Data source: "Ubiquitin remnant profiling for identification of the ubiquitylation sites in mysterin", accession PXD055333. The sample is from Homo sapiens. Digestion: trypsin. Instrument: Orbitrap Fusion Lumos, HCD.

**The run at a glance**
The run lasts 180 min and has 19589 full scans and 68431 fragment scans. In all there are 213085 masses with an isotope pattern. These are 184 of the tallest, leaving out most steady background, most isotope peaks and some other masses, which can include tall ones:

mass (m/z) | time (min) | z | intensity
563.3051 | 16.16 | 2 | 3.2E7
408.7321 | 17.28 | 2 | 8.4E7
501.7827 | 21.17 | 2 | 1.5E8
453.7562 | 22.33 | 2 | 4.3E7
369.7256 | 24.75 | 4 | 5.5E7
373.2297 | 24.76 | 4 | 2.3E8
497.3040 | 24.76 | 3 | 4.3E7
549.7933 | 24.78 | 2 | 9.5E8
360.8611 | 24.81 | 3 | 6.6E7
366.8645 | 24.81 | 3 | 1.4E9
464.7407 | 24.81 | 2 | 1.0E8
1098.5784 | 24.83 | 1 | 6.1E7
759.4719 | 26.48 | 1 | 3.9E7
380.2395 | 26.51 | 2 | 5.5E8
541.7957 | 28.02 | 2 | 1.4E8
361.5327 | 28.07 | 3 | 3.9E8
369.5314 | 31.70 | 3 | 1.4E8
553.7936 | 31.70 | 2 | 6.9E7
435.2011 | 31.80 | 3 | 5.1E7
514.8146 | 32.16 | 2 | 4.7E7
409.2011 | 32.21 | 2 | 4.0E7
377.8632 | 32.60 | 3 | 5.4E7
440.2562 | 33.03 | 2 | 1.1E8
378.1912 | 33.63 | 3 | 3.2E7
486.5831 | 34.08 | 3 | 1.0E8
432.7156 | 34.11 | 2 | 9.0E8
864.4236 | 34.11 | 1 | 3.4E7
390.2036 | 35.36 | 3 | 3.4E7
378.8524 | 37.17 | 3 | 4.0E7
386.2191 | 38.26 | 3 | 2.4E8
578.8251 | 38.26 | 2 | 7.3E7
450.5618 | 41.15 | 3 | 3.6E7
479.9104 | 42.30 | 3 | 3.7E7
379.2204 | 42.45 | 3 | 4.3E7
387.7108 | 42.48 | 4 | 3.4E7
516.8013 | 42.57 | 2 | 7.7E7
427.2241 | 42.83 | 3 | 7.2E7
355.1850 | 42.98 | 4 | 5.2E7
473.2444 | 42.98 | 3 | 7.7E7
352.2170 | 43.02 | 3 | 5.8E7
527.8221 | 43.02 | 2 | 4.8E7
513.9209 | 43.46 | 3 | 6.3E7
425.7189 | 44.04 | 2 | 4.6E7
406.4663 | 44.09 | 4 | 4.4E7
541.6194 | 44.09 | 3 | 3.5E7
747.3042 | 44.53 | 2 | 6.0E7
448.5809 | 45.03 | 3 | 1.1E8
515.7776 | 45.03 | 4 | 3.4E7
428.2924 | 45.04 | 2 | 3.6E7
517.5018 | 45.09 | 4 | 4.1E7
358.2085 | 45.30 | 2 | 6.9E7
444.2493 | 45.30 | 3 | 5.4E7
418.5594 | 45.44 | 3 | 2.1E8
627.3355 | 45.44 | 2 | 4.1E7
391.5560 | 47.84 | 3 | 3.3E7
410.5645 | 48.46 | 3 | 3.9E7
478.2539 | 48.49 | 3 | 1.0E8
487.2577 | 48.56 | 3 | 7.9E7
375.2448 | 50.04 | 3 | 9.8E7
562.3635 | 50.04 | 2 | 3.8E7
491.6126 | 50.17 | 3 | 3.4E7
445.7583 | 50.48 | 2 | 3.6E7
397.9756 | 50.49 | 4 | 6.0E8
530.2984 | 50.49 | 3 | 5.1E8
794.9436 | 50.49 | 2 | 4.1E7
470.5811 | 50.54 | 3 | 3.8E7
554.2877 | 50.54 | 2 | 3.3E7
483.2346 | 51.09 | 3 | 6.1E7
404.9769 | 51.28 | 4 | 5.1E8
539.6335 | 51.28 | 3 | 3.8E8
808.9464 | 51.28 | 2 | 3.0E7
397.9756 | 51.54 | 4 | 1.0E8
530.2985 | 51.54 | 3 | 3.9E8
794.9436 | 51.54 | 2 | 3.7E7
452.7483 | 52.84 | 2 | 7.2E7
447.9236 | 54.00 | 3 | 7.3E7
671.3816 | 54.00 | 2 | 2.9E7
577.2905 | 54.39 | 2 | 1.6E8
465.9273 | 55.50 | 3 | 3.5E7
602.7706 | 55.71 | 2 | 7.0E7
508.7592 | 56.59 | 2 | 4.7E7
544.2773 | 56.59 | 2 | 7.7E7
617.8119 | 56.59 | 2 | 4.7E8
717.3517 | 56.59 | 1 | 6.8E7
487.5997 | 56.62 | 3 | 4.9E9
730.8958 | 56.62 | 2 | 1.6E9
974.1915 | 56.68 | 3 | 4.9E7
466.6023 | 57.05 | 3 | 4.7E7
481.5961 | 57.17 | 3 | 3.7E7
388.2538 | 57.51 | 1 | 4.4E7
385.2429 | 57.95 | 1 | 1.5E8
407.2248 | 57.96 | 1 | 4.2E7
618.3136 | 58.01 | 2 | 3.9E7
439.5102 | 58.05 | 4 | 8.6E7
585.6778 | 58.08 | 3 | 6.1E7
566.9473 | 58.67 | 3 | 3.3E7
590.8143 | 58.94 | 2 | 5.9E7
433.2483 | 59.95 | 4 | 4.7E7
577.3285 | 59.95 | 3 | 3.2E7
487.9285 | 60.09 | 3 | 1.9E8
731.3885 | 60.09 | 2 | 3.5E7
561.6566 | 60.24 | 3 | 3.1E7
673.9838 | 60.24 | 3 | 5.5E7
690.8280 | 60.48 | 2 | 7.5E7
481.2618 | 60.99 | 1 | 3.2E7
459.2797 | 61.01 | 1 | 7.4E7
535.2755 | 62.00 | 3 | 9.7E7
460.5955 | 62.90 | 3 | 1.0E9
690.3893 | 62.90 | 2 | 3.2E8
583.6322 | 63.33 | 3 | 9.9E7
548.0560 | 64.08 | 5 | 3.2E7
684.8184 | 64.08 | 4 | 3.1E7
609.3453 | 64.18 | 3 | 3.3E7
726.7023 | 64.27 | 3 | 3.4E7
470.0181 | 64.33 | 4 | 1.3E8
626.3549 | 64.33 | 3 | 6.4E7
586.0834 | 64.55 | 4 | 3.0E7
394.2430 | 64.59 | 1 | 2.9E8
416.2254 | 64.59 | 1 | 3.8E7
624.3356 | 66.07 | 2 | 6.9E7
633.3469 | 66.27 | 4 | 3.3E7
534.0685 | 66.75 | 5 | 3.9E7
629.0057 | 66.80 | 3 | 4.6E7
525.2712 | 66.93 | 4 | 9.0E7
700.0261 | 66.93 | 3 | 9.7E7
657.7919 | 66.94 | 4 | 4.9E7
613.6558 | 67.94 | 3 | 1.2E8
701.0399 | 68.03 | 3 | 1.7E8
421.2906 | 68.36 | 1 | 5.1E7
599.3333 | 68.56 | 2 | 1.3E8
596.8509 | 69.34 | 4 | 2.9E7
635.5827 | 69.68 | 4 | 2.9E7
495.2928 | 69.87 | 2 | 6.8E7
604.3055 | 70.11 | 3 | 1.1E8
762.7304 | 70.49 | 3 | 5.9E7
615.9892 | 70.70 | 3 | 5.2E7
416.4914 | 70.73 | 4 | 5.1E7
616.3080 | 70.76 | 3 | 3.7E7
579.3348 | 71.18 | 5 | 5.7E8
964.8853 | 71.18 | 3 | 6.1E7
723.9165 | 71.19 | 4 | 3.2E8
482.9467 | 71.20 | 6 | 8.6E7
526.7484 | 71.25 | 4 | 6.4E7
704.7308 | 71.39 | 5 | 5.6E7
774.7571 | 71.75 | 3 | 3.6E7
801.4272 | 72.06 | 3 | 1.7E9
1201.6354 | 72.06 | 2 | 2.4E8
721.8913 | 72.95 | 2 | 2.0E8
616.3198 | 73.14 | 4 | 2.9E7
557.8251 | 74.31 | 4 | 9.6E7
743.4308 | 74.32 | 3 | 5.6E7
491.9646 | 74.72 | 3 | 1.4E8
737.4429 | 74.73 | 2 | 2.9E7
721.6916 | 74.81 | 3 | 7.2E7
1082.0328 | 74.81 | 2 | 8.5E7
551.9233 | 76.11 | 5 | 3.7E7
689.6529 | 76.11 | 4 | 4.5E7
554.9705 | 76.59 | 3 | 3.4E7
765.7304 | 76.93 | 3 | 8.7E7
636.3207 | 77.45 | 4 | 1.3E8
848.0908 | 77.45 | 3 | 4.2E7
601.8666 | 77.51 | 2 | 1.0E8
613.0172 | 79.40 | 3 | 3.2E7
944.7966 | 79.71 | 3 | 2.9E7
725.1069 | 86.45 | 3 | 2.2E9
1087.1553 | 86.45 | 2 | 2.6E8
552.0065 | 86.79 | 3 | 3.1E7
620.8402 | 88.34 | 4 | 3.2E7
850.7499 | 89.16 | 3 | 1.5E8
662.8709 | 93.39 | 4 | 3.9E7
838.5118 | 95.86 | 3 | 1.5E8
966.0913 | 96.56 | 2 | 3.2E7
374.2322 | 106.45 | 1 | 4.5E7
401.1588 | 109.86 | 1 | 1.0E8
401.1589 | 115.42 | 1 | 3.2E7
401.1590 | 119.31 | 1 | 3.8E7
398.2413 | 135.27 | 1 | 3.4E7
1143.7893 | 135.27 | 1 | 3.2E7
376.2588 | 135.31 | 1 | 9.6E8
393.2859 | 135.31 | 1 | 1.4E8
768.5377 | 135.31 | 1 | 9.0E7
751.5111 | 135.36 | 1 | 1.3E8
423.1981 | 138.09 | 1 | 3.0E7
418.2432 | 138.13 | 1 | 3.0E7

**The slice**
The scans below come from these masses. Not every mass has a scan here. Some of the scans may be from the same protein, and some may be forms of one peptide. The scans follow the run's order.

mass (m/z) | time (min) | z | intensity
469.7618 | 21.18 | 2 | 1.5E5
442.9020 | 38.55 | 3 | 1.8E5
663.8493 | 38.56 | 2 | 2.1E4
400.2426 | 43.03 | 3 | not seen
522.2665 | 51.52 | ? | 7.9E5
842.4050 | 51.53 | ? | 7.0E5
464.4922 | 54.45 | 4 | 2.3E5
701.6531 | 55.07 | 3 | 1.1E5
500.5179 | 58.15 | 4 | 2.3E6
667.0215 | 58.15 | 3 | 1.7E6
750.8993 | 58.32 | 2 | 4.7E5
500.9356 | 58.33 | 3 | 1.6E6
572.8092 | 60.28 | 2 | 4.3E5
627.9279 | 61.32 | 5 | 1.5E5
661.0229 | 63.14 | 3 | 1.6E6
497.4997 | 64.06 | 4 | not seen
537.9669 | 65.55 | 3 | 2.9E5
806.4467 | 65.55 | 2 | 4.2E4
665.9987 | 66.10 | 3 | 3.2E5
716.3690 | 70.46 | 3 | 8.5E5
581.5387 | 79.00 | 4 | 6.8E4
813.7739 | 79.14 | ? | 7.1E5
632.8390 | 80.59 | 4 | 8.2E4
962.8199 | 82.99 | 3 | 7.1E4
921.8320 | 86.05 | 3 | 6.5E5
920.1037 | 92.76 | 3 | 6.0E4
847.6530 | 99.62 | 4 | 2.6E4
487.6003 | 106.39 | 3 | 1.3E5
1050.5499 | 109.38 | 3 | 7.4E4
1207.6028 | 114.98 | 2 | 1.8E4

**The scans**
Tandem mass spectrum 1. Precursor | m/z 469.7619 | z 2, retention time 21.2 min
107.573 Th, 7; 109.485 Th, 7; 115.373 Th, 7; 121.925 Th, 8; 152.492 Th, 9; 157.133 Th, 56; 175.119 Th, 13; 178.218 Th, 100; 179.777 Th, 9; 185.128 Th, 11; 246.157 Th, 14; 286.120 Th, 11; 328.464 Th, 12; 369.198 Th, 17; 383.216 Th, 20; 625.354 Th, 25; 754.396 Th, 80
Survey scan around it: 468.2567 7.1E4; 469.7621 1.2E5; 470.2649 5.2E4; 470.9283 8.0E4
Sequence: ALEAHK(gg)R, fair, 65%
Source protein: Serine/threonine-protein phosphatase 2A 56 kDa regulatory subunit delta isoform (PPP2R5D, Q14738), if the peptide is right
Fragment annotation: 157.133 is a2, 175.119 is y1, 185.128 is b2, 625.354 is y4, 754.396 is y5

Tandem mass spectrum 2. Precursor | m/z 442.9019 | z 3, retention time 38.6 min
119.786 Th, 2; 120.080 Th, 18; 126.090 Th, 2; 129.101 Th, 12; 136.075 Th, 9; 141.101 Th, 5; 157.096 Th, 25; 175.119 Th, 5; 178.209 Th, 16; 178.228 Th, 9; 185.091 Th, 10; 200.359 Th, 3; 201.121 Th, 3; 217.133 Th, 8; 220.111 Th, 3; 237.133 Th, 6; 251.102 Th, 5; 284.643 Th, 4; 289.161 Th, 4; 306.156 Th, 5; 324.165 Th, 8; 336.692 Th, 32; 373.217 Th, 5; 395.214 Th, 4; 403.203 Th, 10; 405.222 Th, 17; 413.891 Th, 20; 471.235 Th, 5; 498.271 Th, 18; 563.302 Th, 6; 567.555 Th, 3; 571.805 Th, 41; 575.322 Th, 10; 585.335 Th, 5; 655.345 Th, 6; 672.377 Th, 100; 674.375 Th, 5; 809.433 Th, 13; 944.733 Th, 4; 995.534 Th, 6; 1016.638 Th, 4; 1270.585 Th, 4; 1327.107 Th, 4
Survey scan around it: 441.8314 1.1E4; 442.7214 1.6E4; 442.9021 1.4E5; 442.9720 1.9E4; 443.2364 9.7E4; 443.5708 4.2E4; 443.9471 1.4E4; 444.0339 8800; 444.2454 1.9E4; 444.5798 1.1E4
Sequence: SPFSVHPK(gg)TGR, firm, 99%
Source protein: DNA primase small subunit (PRIM1, P49642)
Fragment annotation: 120.080 is imm F, 157.096 is a2, 175.119 is y1, 185.091 is b2, 237.133 is internal VH, 306.156 is internal SVH-18, 324.165 is internal SVH, 336.692 is y5^2, 405.222 is y6^2, 413.891 is y10^3, 471.235 is internal FSVH, 498.271 is y8^2, 571.805 is y9^2, 575.322 is y4, 655.345 is y5-17, 672.377 is y5, 809.433 is y6, 995.534 is y8

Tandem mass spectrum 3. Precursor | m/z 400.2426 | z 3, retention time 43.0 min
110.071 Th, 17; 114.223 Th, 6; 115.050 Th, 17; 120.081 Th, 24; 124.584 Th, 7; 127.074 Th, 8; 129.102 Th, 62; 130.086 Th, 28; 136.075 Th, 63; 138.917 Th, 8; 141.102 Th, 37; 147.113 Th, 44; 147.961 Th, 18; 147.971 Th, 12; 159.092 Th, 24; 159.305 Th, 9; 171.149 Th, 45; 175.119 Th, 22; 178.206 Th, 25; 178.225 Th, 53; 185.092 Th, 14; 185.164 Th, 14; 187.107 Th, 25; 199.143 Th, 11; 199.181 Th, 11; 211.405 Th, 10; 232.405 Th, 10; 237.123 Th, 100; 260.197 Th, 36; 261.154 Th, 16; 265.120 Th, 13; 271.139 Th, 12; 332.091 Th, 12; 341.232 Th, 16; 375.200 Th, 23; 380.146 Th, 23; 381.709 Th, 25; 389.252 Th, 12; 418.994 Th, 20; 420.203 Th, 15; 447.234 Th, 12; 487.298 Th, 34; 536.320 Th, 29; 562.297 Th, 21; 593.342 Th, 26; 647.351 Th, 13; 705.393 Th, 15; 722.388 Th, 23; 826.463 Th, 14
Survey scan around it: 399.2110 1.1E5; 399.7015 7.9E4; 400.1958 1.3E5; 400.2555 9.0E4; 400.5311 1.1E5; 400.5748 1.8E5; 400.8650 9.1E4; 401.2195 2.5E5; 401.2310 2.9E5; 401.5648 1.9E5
Sequence: no reliable match

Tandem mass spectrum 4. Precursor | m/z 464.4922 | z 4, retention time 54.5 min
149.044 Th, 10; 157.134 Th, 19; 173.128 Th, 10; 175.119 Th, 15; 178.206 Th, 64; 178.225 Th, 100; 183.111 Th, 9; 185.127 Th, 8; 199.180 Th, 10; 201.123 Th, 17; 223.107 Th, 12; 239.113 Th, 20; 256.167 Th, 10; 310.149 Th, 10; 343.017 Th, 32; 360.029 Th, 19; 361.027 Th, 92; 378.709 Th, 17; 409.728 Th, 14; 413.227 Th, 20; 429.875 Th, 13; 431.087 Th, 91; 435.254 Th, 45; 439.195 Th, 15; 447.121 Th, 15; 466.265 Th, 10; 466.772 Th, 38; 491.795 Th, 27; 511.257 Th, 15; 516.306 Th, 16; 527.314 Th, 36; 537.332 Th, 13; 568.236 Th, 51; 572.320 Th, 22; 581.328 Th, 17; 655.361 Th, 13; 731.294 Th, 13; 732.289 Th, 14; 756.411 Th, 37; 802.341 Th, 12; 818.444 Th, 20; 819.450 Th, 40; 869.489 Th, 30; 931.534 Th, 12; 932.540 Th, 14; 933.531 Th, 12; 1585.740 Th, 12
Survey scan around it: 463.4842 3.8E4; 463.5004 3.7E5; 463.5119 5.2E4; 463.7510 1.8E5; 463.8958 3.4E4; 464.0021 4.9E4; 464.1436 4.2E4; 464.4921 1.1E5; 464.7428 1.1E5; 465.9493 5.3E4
Sequence: HTAEEYAALLTK(gg)HTR, firm, 99%
Source protein: NmrA-like family domain-containing protein 1 (NMRAL1, Q9HBL8)
Fragment annotation: 175.119 is y1, 239.113 is b2, 256.167 is internal AAL, 310.149 is b3, 378.709 is y5^2, 413.227 is y3, 435.254 is y6^2, 439.195 is b4, 491.795 is y7^2, 527.314 is y8^2, 568.236 is b5, 655.361 is y4, 731.294 is b6, 756.411 is y5, 802.341 is b7, 869.489 is y6

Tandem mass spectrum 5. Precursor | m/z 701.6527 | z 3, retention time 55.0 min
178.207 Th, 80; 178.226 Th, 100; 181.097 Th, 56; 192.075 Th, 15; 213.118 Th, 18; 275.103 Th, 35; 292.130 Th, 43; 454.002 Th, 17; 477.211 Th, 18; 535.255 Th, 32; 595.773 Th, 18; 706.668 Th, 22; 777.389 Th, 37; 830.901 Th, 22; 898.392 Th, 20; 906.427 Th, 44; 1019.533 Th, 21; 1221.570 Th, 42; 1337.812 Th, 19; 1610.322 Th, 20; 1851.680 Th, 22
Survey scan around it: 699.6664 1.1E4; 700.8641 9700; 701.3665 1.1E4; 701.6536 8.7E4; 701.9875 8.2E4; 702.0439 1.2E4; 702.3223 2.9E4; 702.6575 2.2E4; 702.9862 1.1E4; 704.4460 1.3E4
Sequence: YQSFNNQSDLEK(gg)EMQK, good, 90%
Source protein: DNA primase small subunit (PRIM1, P49642)
Fragment annotation: 275.103 is b2-17, 292.130 is b2, 477.211 is internal QSFN, 535.255 is y4, 777.389 is y5, 906.427 is y6, 1019.533 is y7, 1221.570 is y9

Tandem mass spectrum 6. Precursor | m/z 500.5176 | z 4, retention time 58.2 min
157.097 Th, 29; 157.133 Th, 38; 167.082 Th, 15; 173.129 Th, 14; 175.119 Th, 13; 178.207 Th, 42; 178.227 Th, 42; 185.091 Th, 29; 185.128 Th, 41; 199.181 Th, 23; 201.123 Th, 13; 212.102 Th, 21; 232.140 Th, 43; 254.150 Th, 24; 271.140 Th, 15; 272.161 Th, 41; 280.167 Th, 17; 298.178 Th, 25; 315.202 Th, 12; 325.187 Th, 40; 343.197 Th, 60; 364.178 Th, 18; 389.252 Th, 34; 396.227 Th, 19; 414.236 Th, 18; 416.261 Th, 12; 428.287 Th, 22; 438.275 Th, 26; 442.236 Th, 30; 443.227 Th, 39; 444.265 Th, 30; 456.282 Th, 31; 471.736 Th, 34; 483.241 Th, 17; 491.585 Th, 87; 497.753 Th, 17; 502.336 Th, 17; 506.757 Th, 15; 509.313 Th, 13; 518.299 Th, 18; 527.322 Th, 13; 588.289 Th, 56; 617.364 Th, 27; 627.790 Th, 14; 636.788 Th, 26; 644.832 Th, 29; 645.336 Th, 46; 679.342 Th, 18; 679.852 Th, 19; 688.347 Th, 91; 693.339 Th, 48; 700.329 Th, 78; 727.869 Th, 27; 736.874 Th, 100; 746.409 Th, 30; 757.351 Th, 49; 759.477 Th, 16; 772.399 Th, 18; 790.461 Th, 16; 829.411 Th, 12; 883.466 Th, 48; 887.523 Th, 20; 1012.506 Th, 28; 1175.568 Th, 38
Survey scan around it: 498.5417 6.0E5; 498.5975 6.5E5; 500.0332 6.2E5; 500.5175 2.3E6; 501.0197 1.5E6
Sequence: LASALAPSIYEHEDIK(gg)K, firm, 99%
Source protein: DNA replication licensing factor MCM4 (MCM4, P33991)
Fragment annotation: 157.097 is internal PS-28, 157.133 is a2, 167.082 is internal PS-18, 173.129 is internal SI-28, 185.091 is internal PS, 185.128 is b2, 201.123 is internal SI, 254.150 is b3-18, 272.161 is b3, 280.167 is internal PSI-18, 298.178 is internal PSI, 315.202 is a4, 325.187 is b4-18, 343.197 is b4, 389.252 is y2, 428.287 is a5, 438.275 is b5-18, 442.236 is y6^2, 456.282 is b5, 491.585 is y11^3, 497.753 is y7-18^2, 502.336 is y3, 506.757 is y7^2, 509.313 is b6-18, 527.322 is b6, 588.289 is y8^2, 617.364 is y4, 644.832 is y9^2, 679.342 is y10-18^2, 688.347 is y10^2, 727.869 is y11-18^2, 736.874 is y11^2, 746.409 is y5, 772.399 is y12^2, 883.466 is y6, 1012.506 is y7, 1175.568 is y8

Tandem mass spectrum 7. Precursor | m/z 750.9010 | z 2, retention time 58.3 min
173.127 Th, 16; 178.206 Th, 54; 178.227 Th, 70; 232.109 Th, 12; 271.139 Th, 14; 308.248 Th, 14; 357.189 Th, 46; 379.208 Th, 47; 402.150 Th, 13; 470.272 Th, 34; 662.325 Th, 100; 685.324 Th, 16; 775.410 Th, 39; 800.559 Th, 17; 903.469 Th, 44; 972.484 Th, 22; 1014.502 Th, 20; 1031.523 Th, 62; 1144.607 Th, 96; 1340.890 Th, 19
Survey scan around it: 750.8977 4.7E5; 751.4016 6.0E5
Sequence: NK(gg)LQQLPADFGR, firm, 99%
Source protein: Leucine-rich repeat-containing protein 59 (LRRC59, Q96AG4)
Fragment annotation: 357.189 is b2, 379.208 is y3, 470.272 is b3, 662.325 is y6, 775.410 is y7, 903.469 is y8, 1014.502 is y9-17, 1031.523 is y9, 1144.607 is y10

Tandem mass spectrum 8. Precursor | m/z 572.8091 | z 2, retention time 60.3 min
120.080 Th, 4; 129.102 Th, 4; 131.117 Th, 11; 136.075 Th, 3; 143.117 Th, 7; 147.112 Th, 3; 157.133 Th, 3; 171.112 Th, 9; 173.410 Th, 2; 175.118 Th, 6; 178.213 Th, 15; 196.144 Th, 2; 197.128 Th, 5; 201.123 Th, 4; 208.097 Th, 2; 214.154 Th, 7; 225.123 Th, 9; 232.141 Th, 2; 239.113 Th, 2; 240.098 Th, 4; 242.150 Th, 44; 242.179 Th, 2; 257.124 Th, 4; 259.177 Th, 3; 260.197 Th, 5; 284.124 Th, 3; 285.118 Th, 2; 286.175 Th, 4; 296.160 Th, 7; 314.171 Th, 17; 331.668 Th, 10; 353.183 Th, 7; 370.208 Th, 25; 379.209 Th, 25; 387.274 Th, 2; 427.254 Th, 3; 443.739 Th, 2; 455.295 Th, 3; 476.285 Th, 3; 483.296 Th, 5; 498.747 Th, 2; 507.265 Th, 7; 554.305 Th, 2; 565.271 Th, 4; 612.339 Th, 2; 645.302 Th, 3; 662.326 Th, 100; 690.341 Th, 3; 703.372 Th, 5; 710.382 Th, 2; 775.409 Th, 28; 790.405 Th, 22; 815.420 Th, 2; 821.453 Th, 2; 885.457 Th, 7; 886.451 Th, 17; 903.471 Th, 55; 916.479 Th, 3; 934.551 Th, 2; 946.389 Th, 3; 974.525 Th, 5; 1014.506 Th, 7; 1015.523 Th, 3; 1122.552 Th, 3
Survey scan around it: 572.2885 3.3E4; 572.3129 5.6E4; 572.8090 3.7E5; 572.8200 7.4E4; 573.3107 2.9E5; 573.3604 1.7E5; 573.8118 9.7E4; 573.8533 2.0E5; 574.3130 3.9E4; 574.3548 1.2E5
Compared with scan 7, this peptide measures about 356.18 Da lighter. The peaks in common include that scan's y3, y6, y7 and y8.
Sequence: LQQLPADFGR, firm, 99%
Source protein: Leucine-rich repeat-containing protein 59 (LRRC59, Q96AG4)
Fragment annotation: 120.080 is imm F, 175.118 is y1, 214.154 is a2, 225.123 is b2-17, 232.141 is y2, 242.150 is b2, 257.124 is internal QQ, 284.124 is internal PAD, 331.668 is y6^2, 353.183 is b3-17, 370.208 is b3, 379.209 is y3, 455.295 is a4, 483.296 is b4, 507.265 is y9-18^2, 565.271 is y5, 645.302 is y6-17, 662.326 is y6, 775.409 is y7, 885.457 is y8-18, 886.451 is y8-17, 903.471 is y8, 1014.506 is y9-17

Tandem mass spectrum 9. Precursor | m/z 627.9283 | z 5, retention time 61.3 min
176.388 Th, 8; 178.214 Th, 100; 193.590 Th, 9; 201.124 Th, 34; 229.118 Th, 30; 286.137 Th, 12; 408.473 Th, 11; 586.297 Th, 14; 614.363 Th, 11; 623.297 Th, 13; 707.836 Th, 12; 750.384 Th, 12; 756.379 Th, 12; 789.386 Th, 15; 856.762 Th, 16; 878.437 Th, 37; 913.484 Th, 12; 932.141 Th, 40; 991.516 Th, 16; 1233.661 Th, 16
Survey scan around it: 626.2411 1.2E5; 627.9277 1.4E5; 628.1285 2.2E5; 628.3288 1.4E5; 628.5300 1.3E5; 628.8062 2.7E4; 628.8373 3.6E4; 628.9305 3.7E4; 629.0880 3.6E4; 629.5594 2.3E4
Sequence: IDIGAVYSHRPNQHNTVK(gg)LGAFQAQEK, tentative, 60%
Source protein: DNA primase small subunit (PRIM1, P49642), if the peptide is right
Fragment annotation: 201.124 is a2, 229.118 is b2, 286.137 is internal DIG, 750.384 is y6, 878.437 is y8, 932.141 is y24^3, 991.516 is y9, 1233.661 is y10

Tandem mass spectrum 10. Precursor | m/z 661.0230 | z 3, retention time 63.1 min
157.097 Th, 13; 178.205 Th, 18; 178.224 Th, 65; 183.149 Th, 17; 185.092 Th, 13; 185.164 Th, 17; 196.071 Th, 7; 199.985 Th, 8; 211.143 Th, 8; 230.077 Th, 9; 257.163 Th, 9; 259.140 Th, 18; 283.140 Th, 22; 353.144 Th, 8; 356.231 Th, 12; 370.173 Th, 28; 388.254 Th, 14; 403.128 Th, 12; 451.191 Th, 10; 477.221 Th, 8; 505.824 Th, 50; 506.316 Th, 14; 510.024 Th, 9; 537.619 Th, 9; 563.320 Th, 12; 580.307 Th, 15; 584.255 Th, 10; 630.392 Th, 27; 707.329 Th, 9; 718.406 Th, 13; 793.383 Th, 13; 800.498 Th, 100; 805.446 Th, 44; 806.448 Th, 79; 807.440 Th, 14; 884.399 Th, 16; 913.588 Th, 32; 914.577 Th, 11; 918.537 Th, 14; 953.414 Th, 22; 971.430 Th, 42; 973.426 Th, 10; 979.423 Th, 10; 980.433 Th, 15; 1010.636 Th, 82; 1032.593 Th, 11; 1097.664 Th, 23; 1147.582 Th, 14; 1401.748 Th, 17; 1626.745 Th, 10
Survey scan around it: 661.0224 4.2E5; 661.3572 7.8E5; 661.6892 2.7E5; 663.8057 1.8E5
Sequence: SPGQPIGSC(cam)SPLGLK(gg)LQK, firm, 99%
Source protein: tRNA (guanosine(18)-2'-O)-methyltransferase TARBP1 (TARBP1, Q13395)
Fragment annotation: 157.097 is a2, 183.149 is internal PI-28, 185.092 is b2, 211.143 is internal PI, 257.163 is y2-18, 283.140 is internal PGQ, 353.144 is b4-17, 356.231 is internal LK(gg), 370.173 is b4, 388.254 is y3, 505.824 is y8^2, 580.307 is b6, 630.392 is y4, 707.329 is b8-17, 800.498 is y6, 806.448 is y14^2, 884.399 is b9, 913.588 is y7, 953.414 is b10-18, 971.430 is b10, 1010.636 is y8, 1097.664 is y9, 1401.748 is y12

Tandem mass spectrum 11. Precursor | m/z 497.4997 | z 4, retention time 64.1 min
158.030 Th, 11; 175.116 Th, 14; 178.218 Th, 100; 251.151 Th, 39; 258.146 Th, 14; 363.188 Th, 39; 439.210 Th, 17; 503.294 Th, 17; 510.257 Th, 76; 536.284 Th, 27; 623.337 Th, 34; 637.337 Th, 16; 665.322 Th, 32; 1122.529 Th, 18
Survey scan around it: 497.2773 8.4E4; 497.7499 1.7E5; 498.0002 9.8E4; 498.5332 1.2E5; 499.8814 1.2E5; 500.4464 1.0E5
Sequence: LHGLDEEAEQK(gg)LFSEK, good, 90%
Source protein: DNA replication licensing factor MCM4 (MCM4, P33991)
Fragment annotation: 251.151 is b2, 258.146 is y2-18, 363.188 is y3, 510.257 is y4, 536.284 is b5, 623.337 is y5, 665.322 is b6

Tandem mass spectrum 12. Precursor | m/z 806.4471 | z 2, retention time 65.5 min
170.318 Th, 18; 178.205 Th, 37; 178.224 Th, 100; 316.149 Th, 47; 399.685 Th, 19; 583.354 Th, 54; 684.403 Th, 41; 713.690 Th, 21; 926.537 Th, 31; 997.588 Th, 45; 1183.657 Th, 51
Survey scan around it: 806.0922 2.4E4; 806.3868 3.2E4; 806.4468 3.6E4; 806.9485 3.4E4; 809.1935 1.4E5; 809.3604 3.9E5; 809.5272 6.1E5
Sequence: LSDIWAK(gg)TPPITR, firm, 99%
Source protein: 7-dehydrocholesterol reductase (DHCR7, Q9UBM7)
Fragment annotation: 316.149 is b3, 583.354 is y5, 684.403 is y6, 926.537 is y7, 1183.657 is y9

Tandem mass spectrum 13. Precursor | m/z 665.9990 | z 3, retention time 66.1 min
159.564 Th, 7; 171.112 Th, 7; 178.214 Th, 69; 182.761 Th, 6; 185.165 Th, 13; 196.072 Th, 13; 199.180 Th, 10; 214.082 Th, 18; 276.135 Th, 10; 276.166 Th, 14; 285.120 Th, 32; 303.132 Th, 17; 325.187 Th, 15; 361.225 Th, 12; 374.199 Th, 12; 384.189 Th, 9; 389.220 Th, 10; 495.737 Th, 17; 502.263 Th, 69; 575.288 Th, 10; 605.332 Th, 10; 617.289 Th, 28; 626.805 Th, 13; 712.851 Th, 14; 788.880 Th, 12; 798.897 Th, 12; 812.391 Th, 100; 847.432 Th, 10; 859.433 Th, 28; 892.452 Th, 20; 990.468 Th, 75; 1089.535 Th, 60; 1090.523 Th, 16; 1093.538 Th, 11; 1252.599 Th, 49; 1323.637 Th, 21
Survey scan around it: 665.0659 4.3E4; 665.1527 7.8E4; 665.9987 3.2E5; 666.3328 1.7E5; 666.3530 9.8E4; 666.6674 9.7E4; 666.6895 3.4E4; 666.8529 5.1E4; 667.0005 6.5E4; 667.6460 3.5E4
Sequence: GSSAVGLTAYVMK(gg)DPETR, firm, 99%
Source protein: DNA replication licensing factor MCM4 (MCM4, P33991)
Fragment annotation: 171.112 is internal AV, 214.082 is b3-18, 276.166 is y2, 285.120 is b4-18, 303.132 is b4, 384.189 is b5-18, 495.737 is y7^2, 502.263 is y4, 617.289 is y5, 626.805 is y9^2, 712.851 is y11^2, 847.432 is y14^2, 859.433 is y6, 990.468 is y7, 1089.535 is y8, 1252.599 is y9, 1323.637 is y10

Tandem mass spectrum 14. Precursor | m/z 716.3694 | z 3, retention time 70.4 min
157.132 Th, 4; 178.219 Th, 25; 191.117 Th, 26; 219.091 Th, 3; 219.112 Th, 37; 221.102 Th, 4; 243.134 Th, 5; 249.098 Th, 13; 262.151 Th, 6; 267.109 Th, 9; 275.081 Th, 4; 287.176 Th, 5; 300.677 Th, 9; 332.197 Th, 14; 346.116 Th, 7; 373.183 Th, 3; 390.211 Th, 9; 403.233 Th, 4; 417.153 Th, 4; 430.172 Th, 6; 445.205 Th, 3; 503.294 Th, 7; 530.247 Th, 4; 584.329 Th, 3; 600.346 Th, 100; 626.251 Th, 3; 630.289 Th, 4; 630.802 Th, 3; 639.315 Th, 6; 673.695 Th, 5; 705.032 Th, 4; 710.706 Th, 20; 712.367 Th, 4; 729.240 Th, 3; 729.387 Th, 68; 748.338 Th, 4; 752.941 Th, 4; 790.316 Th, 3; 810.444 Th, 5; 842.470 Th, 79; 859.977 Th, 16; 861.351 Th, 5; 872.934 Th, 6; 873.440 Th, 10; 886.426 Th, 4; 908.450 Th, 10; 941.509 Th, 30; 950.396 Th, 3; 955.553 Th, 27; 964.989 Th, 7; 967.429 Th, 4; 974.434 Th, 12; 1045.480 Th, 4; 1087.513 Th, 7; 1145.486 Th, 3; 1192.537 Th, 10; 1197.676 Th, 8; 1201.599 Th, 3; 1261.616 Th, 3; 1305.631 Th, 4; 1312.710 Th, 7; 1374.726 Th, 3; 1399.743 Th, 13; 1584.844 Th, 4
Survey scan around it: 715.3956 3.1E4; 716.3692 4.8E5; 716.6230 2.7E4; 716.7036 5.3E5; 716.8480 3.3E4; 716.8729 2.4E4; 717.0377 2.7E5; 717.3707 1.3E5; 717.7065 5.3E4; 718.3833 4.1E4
Sequence: FALAC(cam)NASDK(gg)IIEPIQSR, firm, 99%
Source protein: Replication factor C subunit 2 (RFC2, P35250)
Fragment annotation: 191.117 is a2, 219.112 is b2, 243.134 is internal IE, 262.151 is y2, 275.081 is internal C(cam)N, 300.677 is y5^2, 332.197 is b3, 346.116 is internal AC(cam)N, 373.183 is y3-17, 390.211 is y3, 403.233 is b4, 417.153 is internal AC(cam)NA, 445.205 is internal SDK(gg), 503.294 is y4, 600.346 is y5, 712.367 is y6-17, 729.387 is y6, 748.338 is b7, 842.470 is y7, 872.934 is y14^2, 873.440 is y14^2 13C, 908.450 is y15^2, 950.396 is b9, 955.553 is y8, 964.989 is y16^2, 1192.537 is b10, 1197.676 is y9, 1305.631 is b11, 1312.710 is y10, 1399.743 is y11, 1584.844 is y13

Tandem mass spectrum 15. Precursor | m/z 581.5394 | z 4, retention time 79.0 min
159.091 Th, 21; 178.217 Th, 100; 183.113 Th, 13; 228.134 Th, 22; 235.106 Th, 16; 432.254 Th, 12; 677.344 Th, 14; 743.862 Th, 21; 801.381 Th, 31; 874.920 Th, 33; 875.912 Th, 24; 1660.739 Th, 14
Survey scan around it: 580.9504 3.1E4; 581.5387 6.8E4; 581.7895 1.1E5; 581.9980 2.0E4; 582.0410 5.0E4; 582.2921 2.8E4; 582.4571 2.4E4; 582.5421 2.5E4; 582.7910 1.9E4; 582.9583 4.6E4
Sequence: LNYAIFDEGHMLK(gg)NMGSIR, good, 90%
Source protein: SWI/SNF-related matrix-associated actin-dependent regulator of chromatin subfamily A containing DEAD/H box 1 (SMARCAD1, Q9H4L7)
Fragment annotation: 228.134 is b2, 235.106 is internal YA, 432.254 is y4, 677.344 is y6, 743.862 is y12^2, 801.381 is y13^2, 874.920 is y14^2

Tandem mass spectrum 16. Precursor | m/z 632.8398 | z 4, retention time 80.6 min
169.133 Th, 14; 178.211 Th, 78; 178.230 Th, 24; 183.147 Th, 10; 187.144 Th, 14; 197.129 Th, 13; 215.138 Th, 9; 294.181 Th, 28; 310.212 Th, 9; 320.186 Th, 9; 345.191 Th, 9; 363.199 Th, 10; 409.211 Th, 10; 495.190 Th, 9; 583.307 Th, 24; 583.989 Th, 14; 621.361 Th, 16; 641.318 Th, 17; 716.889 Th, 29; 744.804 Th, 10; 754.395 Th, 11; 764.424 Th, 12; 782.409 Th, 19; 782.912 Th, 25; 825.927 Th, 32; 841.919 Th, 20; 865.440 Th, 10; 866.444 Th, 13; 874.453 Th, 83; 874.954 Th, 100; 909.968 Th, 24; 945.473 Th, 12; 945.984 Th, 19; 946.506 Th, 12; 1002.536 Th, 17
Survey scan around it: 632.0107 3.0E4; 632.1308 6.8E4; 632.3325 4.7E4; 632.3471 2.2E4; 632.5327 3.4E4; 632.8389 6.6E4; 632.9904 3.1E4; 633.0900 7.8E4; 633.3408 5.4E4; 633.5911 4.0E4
Sequence: ESLPVIAAPSMWTRPQIK(gg)DFK, good, 90%
Source protein: Golgi resident protein GCP60 (ACBD3, Q9H3P7)
Fragment annotation: 294.181 is y2, 310.212 is internal LPV, 409.211 is y3, 583.307 is y13^3, 621.361 is b6-18, 716.889 is y10^2, 764.424 is y5, 782.409 is y11^2, 782.912 is y11^2 13C, 825.927 is y12^2, 865.440 is y13-18^2, 874.453 is y13^2, 874.954 is y13^2 13C, 909.968 is y14^2

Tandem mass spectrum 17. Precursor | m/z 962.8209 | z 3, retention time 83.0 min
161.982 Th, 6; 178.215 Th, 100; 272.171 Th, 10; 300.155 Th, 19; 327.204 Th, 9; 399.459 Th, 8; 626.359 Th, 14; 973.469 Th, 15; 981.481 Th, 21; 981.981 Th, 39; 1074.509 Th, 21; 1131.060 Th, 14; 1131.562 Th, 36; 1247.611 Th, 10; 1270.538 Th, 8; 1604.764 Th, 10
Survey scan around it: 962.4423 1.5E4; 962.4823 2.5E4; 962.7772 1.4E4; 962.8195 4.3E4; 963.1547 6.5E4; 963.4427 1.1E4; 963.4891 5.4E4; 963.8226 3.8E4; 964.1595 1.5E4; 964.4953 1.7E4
Sequence: LGEINVIGEPFLNVNC(cam)EHIK(gg)SFDK, tentative, 55%
Source protein: DNA replication licensing factor MCM4 (MCM4, P33991), if the peptide is right
Fragment annotation: 300.155 is b3, 327.204 is internal INV, 626.359 is b6, 981.481 is y15^2, 981.981 is y15^2 13C, 1074.509 is y17^2, 1131.060 is y18^2, 1131.562 is y18^2 13C, 1604.764 is y12

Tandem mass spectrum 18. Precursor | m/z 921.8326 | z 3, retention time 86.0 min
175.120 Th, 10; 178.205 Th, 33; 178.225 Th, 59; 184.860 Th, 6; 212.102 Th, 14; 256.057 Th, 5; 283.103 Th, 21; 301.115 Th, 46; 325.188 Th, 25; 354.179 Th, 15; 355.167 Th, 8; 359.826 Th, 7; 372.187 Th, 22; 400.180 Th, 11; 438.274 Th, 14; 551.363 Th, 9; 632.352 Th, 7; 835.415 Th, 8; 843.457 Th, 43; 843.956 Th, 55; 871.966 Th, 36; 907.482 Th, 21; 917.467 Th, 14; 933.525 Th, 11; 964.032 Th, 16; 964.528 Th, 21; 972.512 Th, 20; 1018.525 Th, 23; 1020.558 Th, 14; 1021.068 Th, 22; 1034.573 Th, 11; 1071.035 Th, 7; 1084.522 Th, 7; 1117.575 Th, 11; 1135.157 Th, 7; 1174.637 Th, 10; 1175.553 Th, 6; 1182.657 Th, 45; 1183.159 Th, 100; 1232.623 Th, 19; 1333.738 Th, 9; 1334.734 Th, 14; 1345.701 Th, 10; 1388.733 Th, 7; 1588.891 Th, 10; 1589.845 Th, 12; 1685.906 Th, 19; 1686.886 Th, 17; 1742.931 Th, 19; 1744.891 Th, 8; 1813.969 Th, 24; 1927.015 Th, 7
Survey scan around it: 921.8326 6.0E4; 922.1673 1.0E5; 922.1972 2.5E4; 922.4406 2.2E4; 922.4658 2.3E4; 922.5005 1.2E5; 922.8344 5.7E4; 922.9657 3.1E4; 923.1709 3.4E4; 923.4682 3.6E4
Sequence: EGNVPNIIIAGPPGTGK(gg)TTSILC(cam)LAR, good, 90%
Source protein: Replication factor C subunit 2 (RFC2, P35250)
Fragment annotation: 175.120 is y1, 283.103 is b3-18, 301.115 is b3, 325.188 is internal PNI, 372.187 is a4, 400.180 is b4, 438.274 is internal PNII, 632.352 is y5, 843.457 is y15^2, 843.956 is y15^2 13C, 871.966 is y16^2, 907.482 is y17^2, 933.525 is y8, 964.032 is y18^2, 964.528 is y18^2 13C, 1020.558 is y19^2, 1021.068 is y19^2 13C, 1034.573 is y9, 1182.657 is y22^2, 1183.159 is y22^2 13C, 1333.738 is y11, 1334.734 is y11 13C, 1685.906 is y15, 1742.931 is y16, 1813.969 is y17, 1927.015 is y18

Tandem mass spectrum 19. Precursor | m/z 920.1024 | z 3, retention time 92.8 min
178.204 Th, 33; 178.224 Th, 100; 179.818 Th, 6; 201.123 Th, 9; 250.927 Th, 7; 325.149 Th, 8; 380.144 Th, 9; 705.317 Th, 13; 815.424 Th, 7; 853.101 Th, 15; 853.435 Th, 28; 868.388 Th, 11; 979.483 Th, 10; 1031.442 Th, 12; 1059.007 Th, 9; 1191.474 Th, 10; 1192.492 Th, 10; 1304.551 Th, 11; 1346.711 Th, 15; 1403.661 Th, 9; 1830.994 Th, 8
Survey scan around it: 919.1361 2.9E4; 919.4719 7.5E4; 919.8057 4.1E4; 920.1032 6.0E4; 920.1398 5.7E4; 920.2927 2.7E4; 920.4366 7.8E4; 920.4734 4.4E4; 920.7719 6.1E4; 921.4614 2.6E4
Sequence: EVNLWC(cam)PTLK(gg)VLC(cam)YYGSQEER, good, 90%
Source protein: SWI/SNF-related matrix-associated actin-dependent regulator of chromatin subfamily A containing DEAD/H box 1 (SMARCAD1, Q9H4L7)
Fragment annotation: 201.123 is a2, 325.149 is b3-18, 705.317 is y6, 868.388 is y7, 1031.442 is y8, 1059.007 is y16^2, 1191.474 is y9, 1304.551 is y10

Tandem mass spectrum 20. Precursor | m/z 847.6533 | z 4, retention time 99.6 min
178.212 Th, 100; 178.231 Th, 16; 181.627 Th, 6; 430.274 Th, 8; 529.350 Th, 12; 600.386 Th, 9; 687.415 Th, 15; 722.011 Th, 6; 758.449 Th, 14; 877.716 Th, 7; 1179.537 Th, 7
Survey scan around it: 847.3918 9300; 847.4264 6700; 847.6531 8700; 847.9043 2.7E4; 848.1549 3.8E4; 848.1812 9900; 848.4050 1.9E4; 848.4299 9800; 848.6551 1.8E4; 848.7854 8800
Sequence: (ac)-MDDKELIEYFKSQMK(gg)EDPDMASAVAAIR, speculative, 25%; alternatively (ac)-MDDKELIEYFK(gg)SQMKEDPDMASAVAAIR, speculative, 20%; alternatively (ac)-MDDK(gg)ELIEYFKSQMKEDPDMASAVAAIR, speculative, 15%
Positional isomers that this scan does not fully resolve.
Source protein: Translation initiation factor eIF2B subunit alpha (EIF2B1, Q14232), if the peptide is right
Fragment annotation (top candidate): 430.274 is y4, 529.350 is y5, 600.386 is y6, 687.415 is y7, 758.449 is y8, 1179.537 is b9

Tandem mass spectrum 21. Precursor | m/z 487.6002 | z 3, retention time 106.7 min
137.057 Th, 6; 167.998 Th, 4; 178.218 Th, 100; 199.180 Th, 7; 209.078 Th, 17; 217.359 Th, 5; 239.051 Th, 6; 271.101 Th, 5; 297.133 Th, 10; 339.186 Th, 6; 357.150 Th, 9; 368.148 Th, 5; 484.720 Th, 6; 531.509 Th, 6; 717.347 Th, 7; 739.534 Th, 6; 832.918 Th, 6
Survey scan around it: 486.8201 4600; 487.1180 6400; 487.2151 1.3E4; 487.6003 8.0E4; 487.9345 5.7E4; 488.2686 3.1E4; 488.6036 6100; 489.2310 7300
Sequence: not identified

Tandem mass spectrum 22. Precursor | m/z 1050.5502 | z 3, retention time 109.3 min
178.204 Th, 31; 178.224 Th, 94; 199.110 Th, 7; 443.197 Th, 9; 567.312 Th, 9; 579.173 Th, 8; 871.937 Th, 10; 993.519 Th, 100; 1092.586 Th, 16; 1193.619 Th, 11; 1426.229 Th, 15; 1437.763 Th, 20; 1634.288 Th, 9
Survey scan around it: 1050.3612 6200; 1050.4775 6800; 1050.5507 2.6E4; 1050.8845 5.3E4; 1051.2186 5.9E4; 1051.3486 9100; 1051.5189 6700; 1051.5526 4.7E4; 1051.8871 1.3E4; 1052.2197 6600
Sequence: ISVPIDLQK(gg)VDQFDPFTVPTISFIC(cam)R, tentative, 60%
Source protein: DNA primase small subunit (PRIM1, P49642), if the peptide is right
Fragment annotation: 567.312 is internal PIDLQ, 993.519 is y8, 1092.586 is y9, 1193.619 is y10, 1437.763 is y12

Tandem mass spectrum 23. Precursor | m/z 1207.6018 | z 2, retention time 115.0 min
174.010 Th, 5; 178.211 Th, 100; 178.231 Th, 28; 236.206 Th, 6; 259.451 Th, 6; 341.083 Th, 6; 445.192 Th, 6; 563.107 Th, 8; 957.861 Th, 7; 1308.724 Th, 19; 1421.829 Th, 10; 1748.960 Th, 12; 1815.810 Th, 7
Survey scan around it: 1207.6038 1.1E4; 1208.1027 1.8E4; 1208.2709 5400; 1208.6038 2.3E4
Sequence: (ac)-METFDPTELPELLK(gg)LYYR, tentative, 60%
Source protein: DNA primase small subunit (PRIM1, P49642), if the peptide is right
Fragment annotation: 1308.724 is y9, 1421.829 is y10, 1748.960 is y13

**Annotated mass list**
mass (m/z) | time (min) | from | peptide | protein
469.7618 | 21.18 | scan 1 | ALEAHK(gg)R (uncertain) | PPP2R5D, if the peptide is right
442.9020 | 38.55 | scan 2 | SPFSVHPK(gg)TGR | PRIM1
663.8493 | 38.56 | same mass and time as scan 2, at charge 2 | SPFSVHPK(gg)TGR | PRIM1
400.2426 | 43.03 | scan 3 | unassigned | -
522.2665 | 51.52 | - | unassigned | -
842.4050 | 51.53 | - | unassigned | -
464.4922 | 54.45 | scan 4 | HTAEEYAALLTK(gg)HTR | NMRAL1
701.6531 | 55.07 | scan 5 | YQSFNNQSDLEK(gg)EMQK | PRIM1
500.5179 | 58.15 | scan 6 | LASALAPSIYEHEDIK(gg)K | MCM4
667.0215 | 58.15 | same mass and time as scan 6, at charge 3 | LASALAPSIYEHEDIK(gg)K | MCM4
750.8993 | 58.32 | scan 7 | NK(gg)LQQLPADFGR | LRRC59
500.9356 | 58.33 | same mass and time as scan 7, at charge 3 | NK(gg)LQQLPADFGR | LRRC59
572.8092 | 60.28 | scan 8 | LQQLPADFGR | LRRC59
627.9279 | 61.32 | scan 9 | IDIGAVYSHRPNQHNTVK(gg)LGAFQAQEK (uncertain) | PRIM1, if the peptide is right
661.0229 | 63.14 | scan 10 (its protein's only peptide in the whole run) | SPGQPIGSC(cam)SPLGLK(gg)LQK | TARBP1 (rests on one peptide)
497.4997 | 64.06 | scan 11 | LHGLDEEAEQK(gg)LFSEK | MCM4
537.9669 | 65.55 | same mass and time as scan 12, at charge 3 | LSDIWAK(gg)TPPITR | DHCR7
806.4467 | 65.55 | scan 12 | LSDIWAK(gg)TPPITR | DHCR7
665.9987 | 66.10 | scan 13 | GSSAVGLTAYVMK(gg)DPETR | MCM4
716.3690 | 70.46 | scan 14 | FALAC(cam)NASDK(gg)IIEPIQSR | RFC2
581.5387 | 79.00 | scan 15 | LNYAIFDEGHMLK(gg)NMGSIR | SMARCAD1
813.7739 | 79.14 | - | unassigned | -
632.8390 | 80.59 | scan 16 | ESLPVIAAPSMWTRPQIK(gg)DFK | ACBD3
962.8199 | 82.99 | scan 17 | LGEINVIGEPFLNVNC(cam)EHIK(gg)SFDK (uncertain) | MCM4, if the peptide is right
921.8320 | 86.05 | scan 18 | EGNVPNIIIAGPPGTGK(gg)TTSILC(cam)LAR | RFC2
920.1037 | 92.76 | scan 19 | EVNLWC(cam)PTLK(gg)VLC(cam)YYGSQEER | SMARCAD1
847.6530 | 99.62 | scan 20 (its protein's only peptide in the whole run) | (ac)-MDDKELIEYFKSQMK(gg)EDPDMASAVAAIR (only a guess) | EIF2B1, if the peptide is right (rests on one peptide)
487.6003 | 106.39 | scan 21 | unassigned | -
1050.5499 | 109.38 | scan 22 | ISVPIDLQK(gg)VDQFDPFTVPTISFIC(cam)R (uncertain) | PRIM1, if the peptide is right
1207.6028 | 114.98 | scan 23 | (ac)-METFDPTELPELLK(gg)LYYR (uncertain) | PRIM1, if the peptide is right

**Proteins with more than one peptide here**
- Scans 2 and 5: 2 peptides of DNA primase small subunit (PRIM1, P49642). These scans cover residues 57-72 and 319-329 of its 420 residues. Scans 9, 22 and 23 may belong here too.
- Scans 6, 11 and 13: 3 peptides of DNA replication licensing factor MCM4 (MCM4, P33991). These scans cover residues 429-444, 462-478 and 537-554 of its 863 residues. Scan 17 may belong here too.
- Scans 7 and 8: 2 peptides of Leucine-rich repeat-containing protein 59 (LRRC59, Q96AG4). These scans cover residues 72-83 of its 307 residues.
- Scans 14 and 18: 2 peptides of Replication factor C subunit 2 (RFC2, P35250). These scans cover residues 66-91 and 167-184 of its 354 residues.
- Scans 15 and 19: 2 peptides of SWI/SNF-related matrix-associated actin-dependent regulator of chromatin subfamily A containing DEAD/H box 1 (SMARCAD1, Q9H4L7). These scans cover residues 563-583 and 622-640 of its 1026 residues.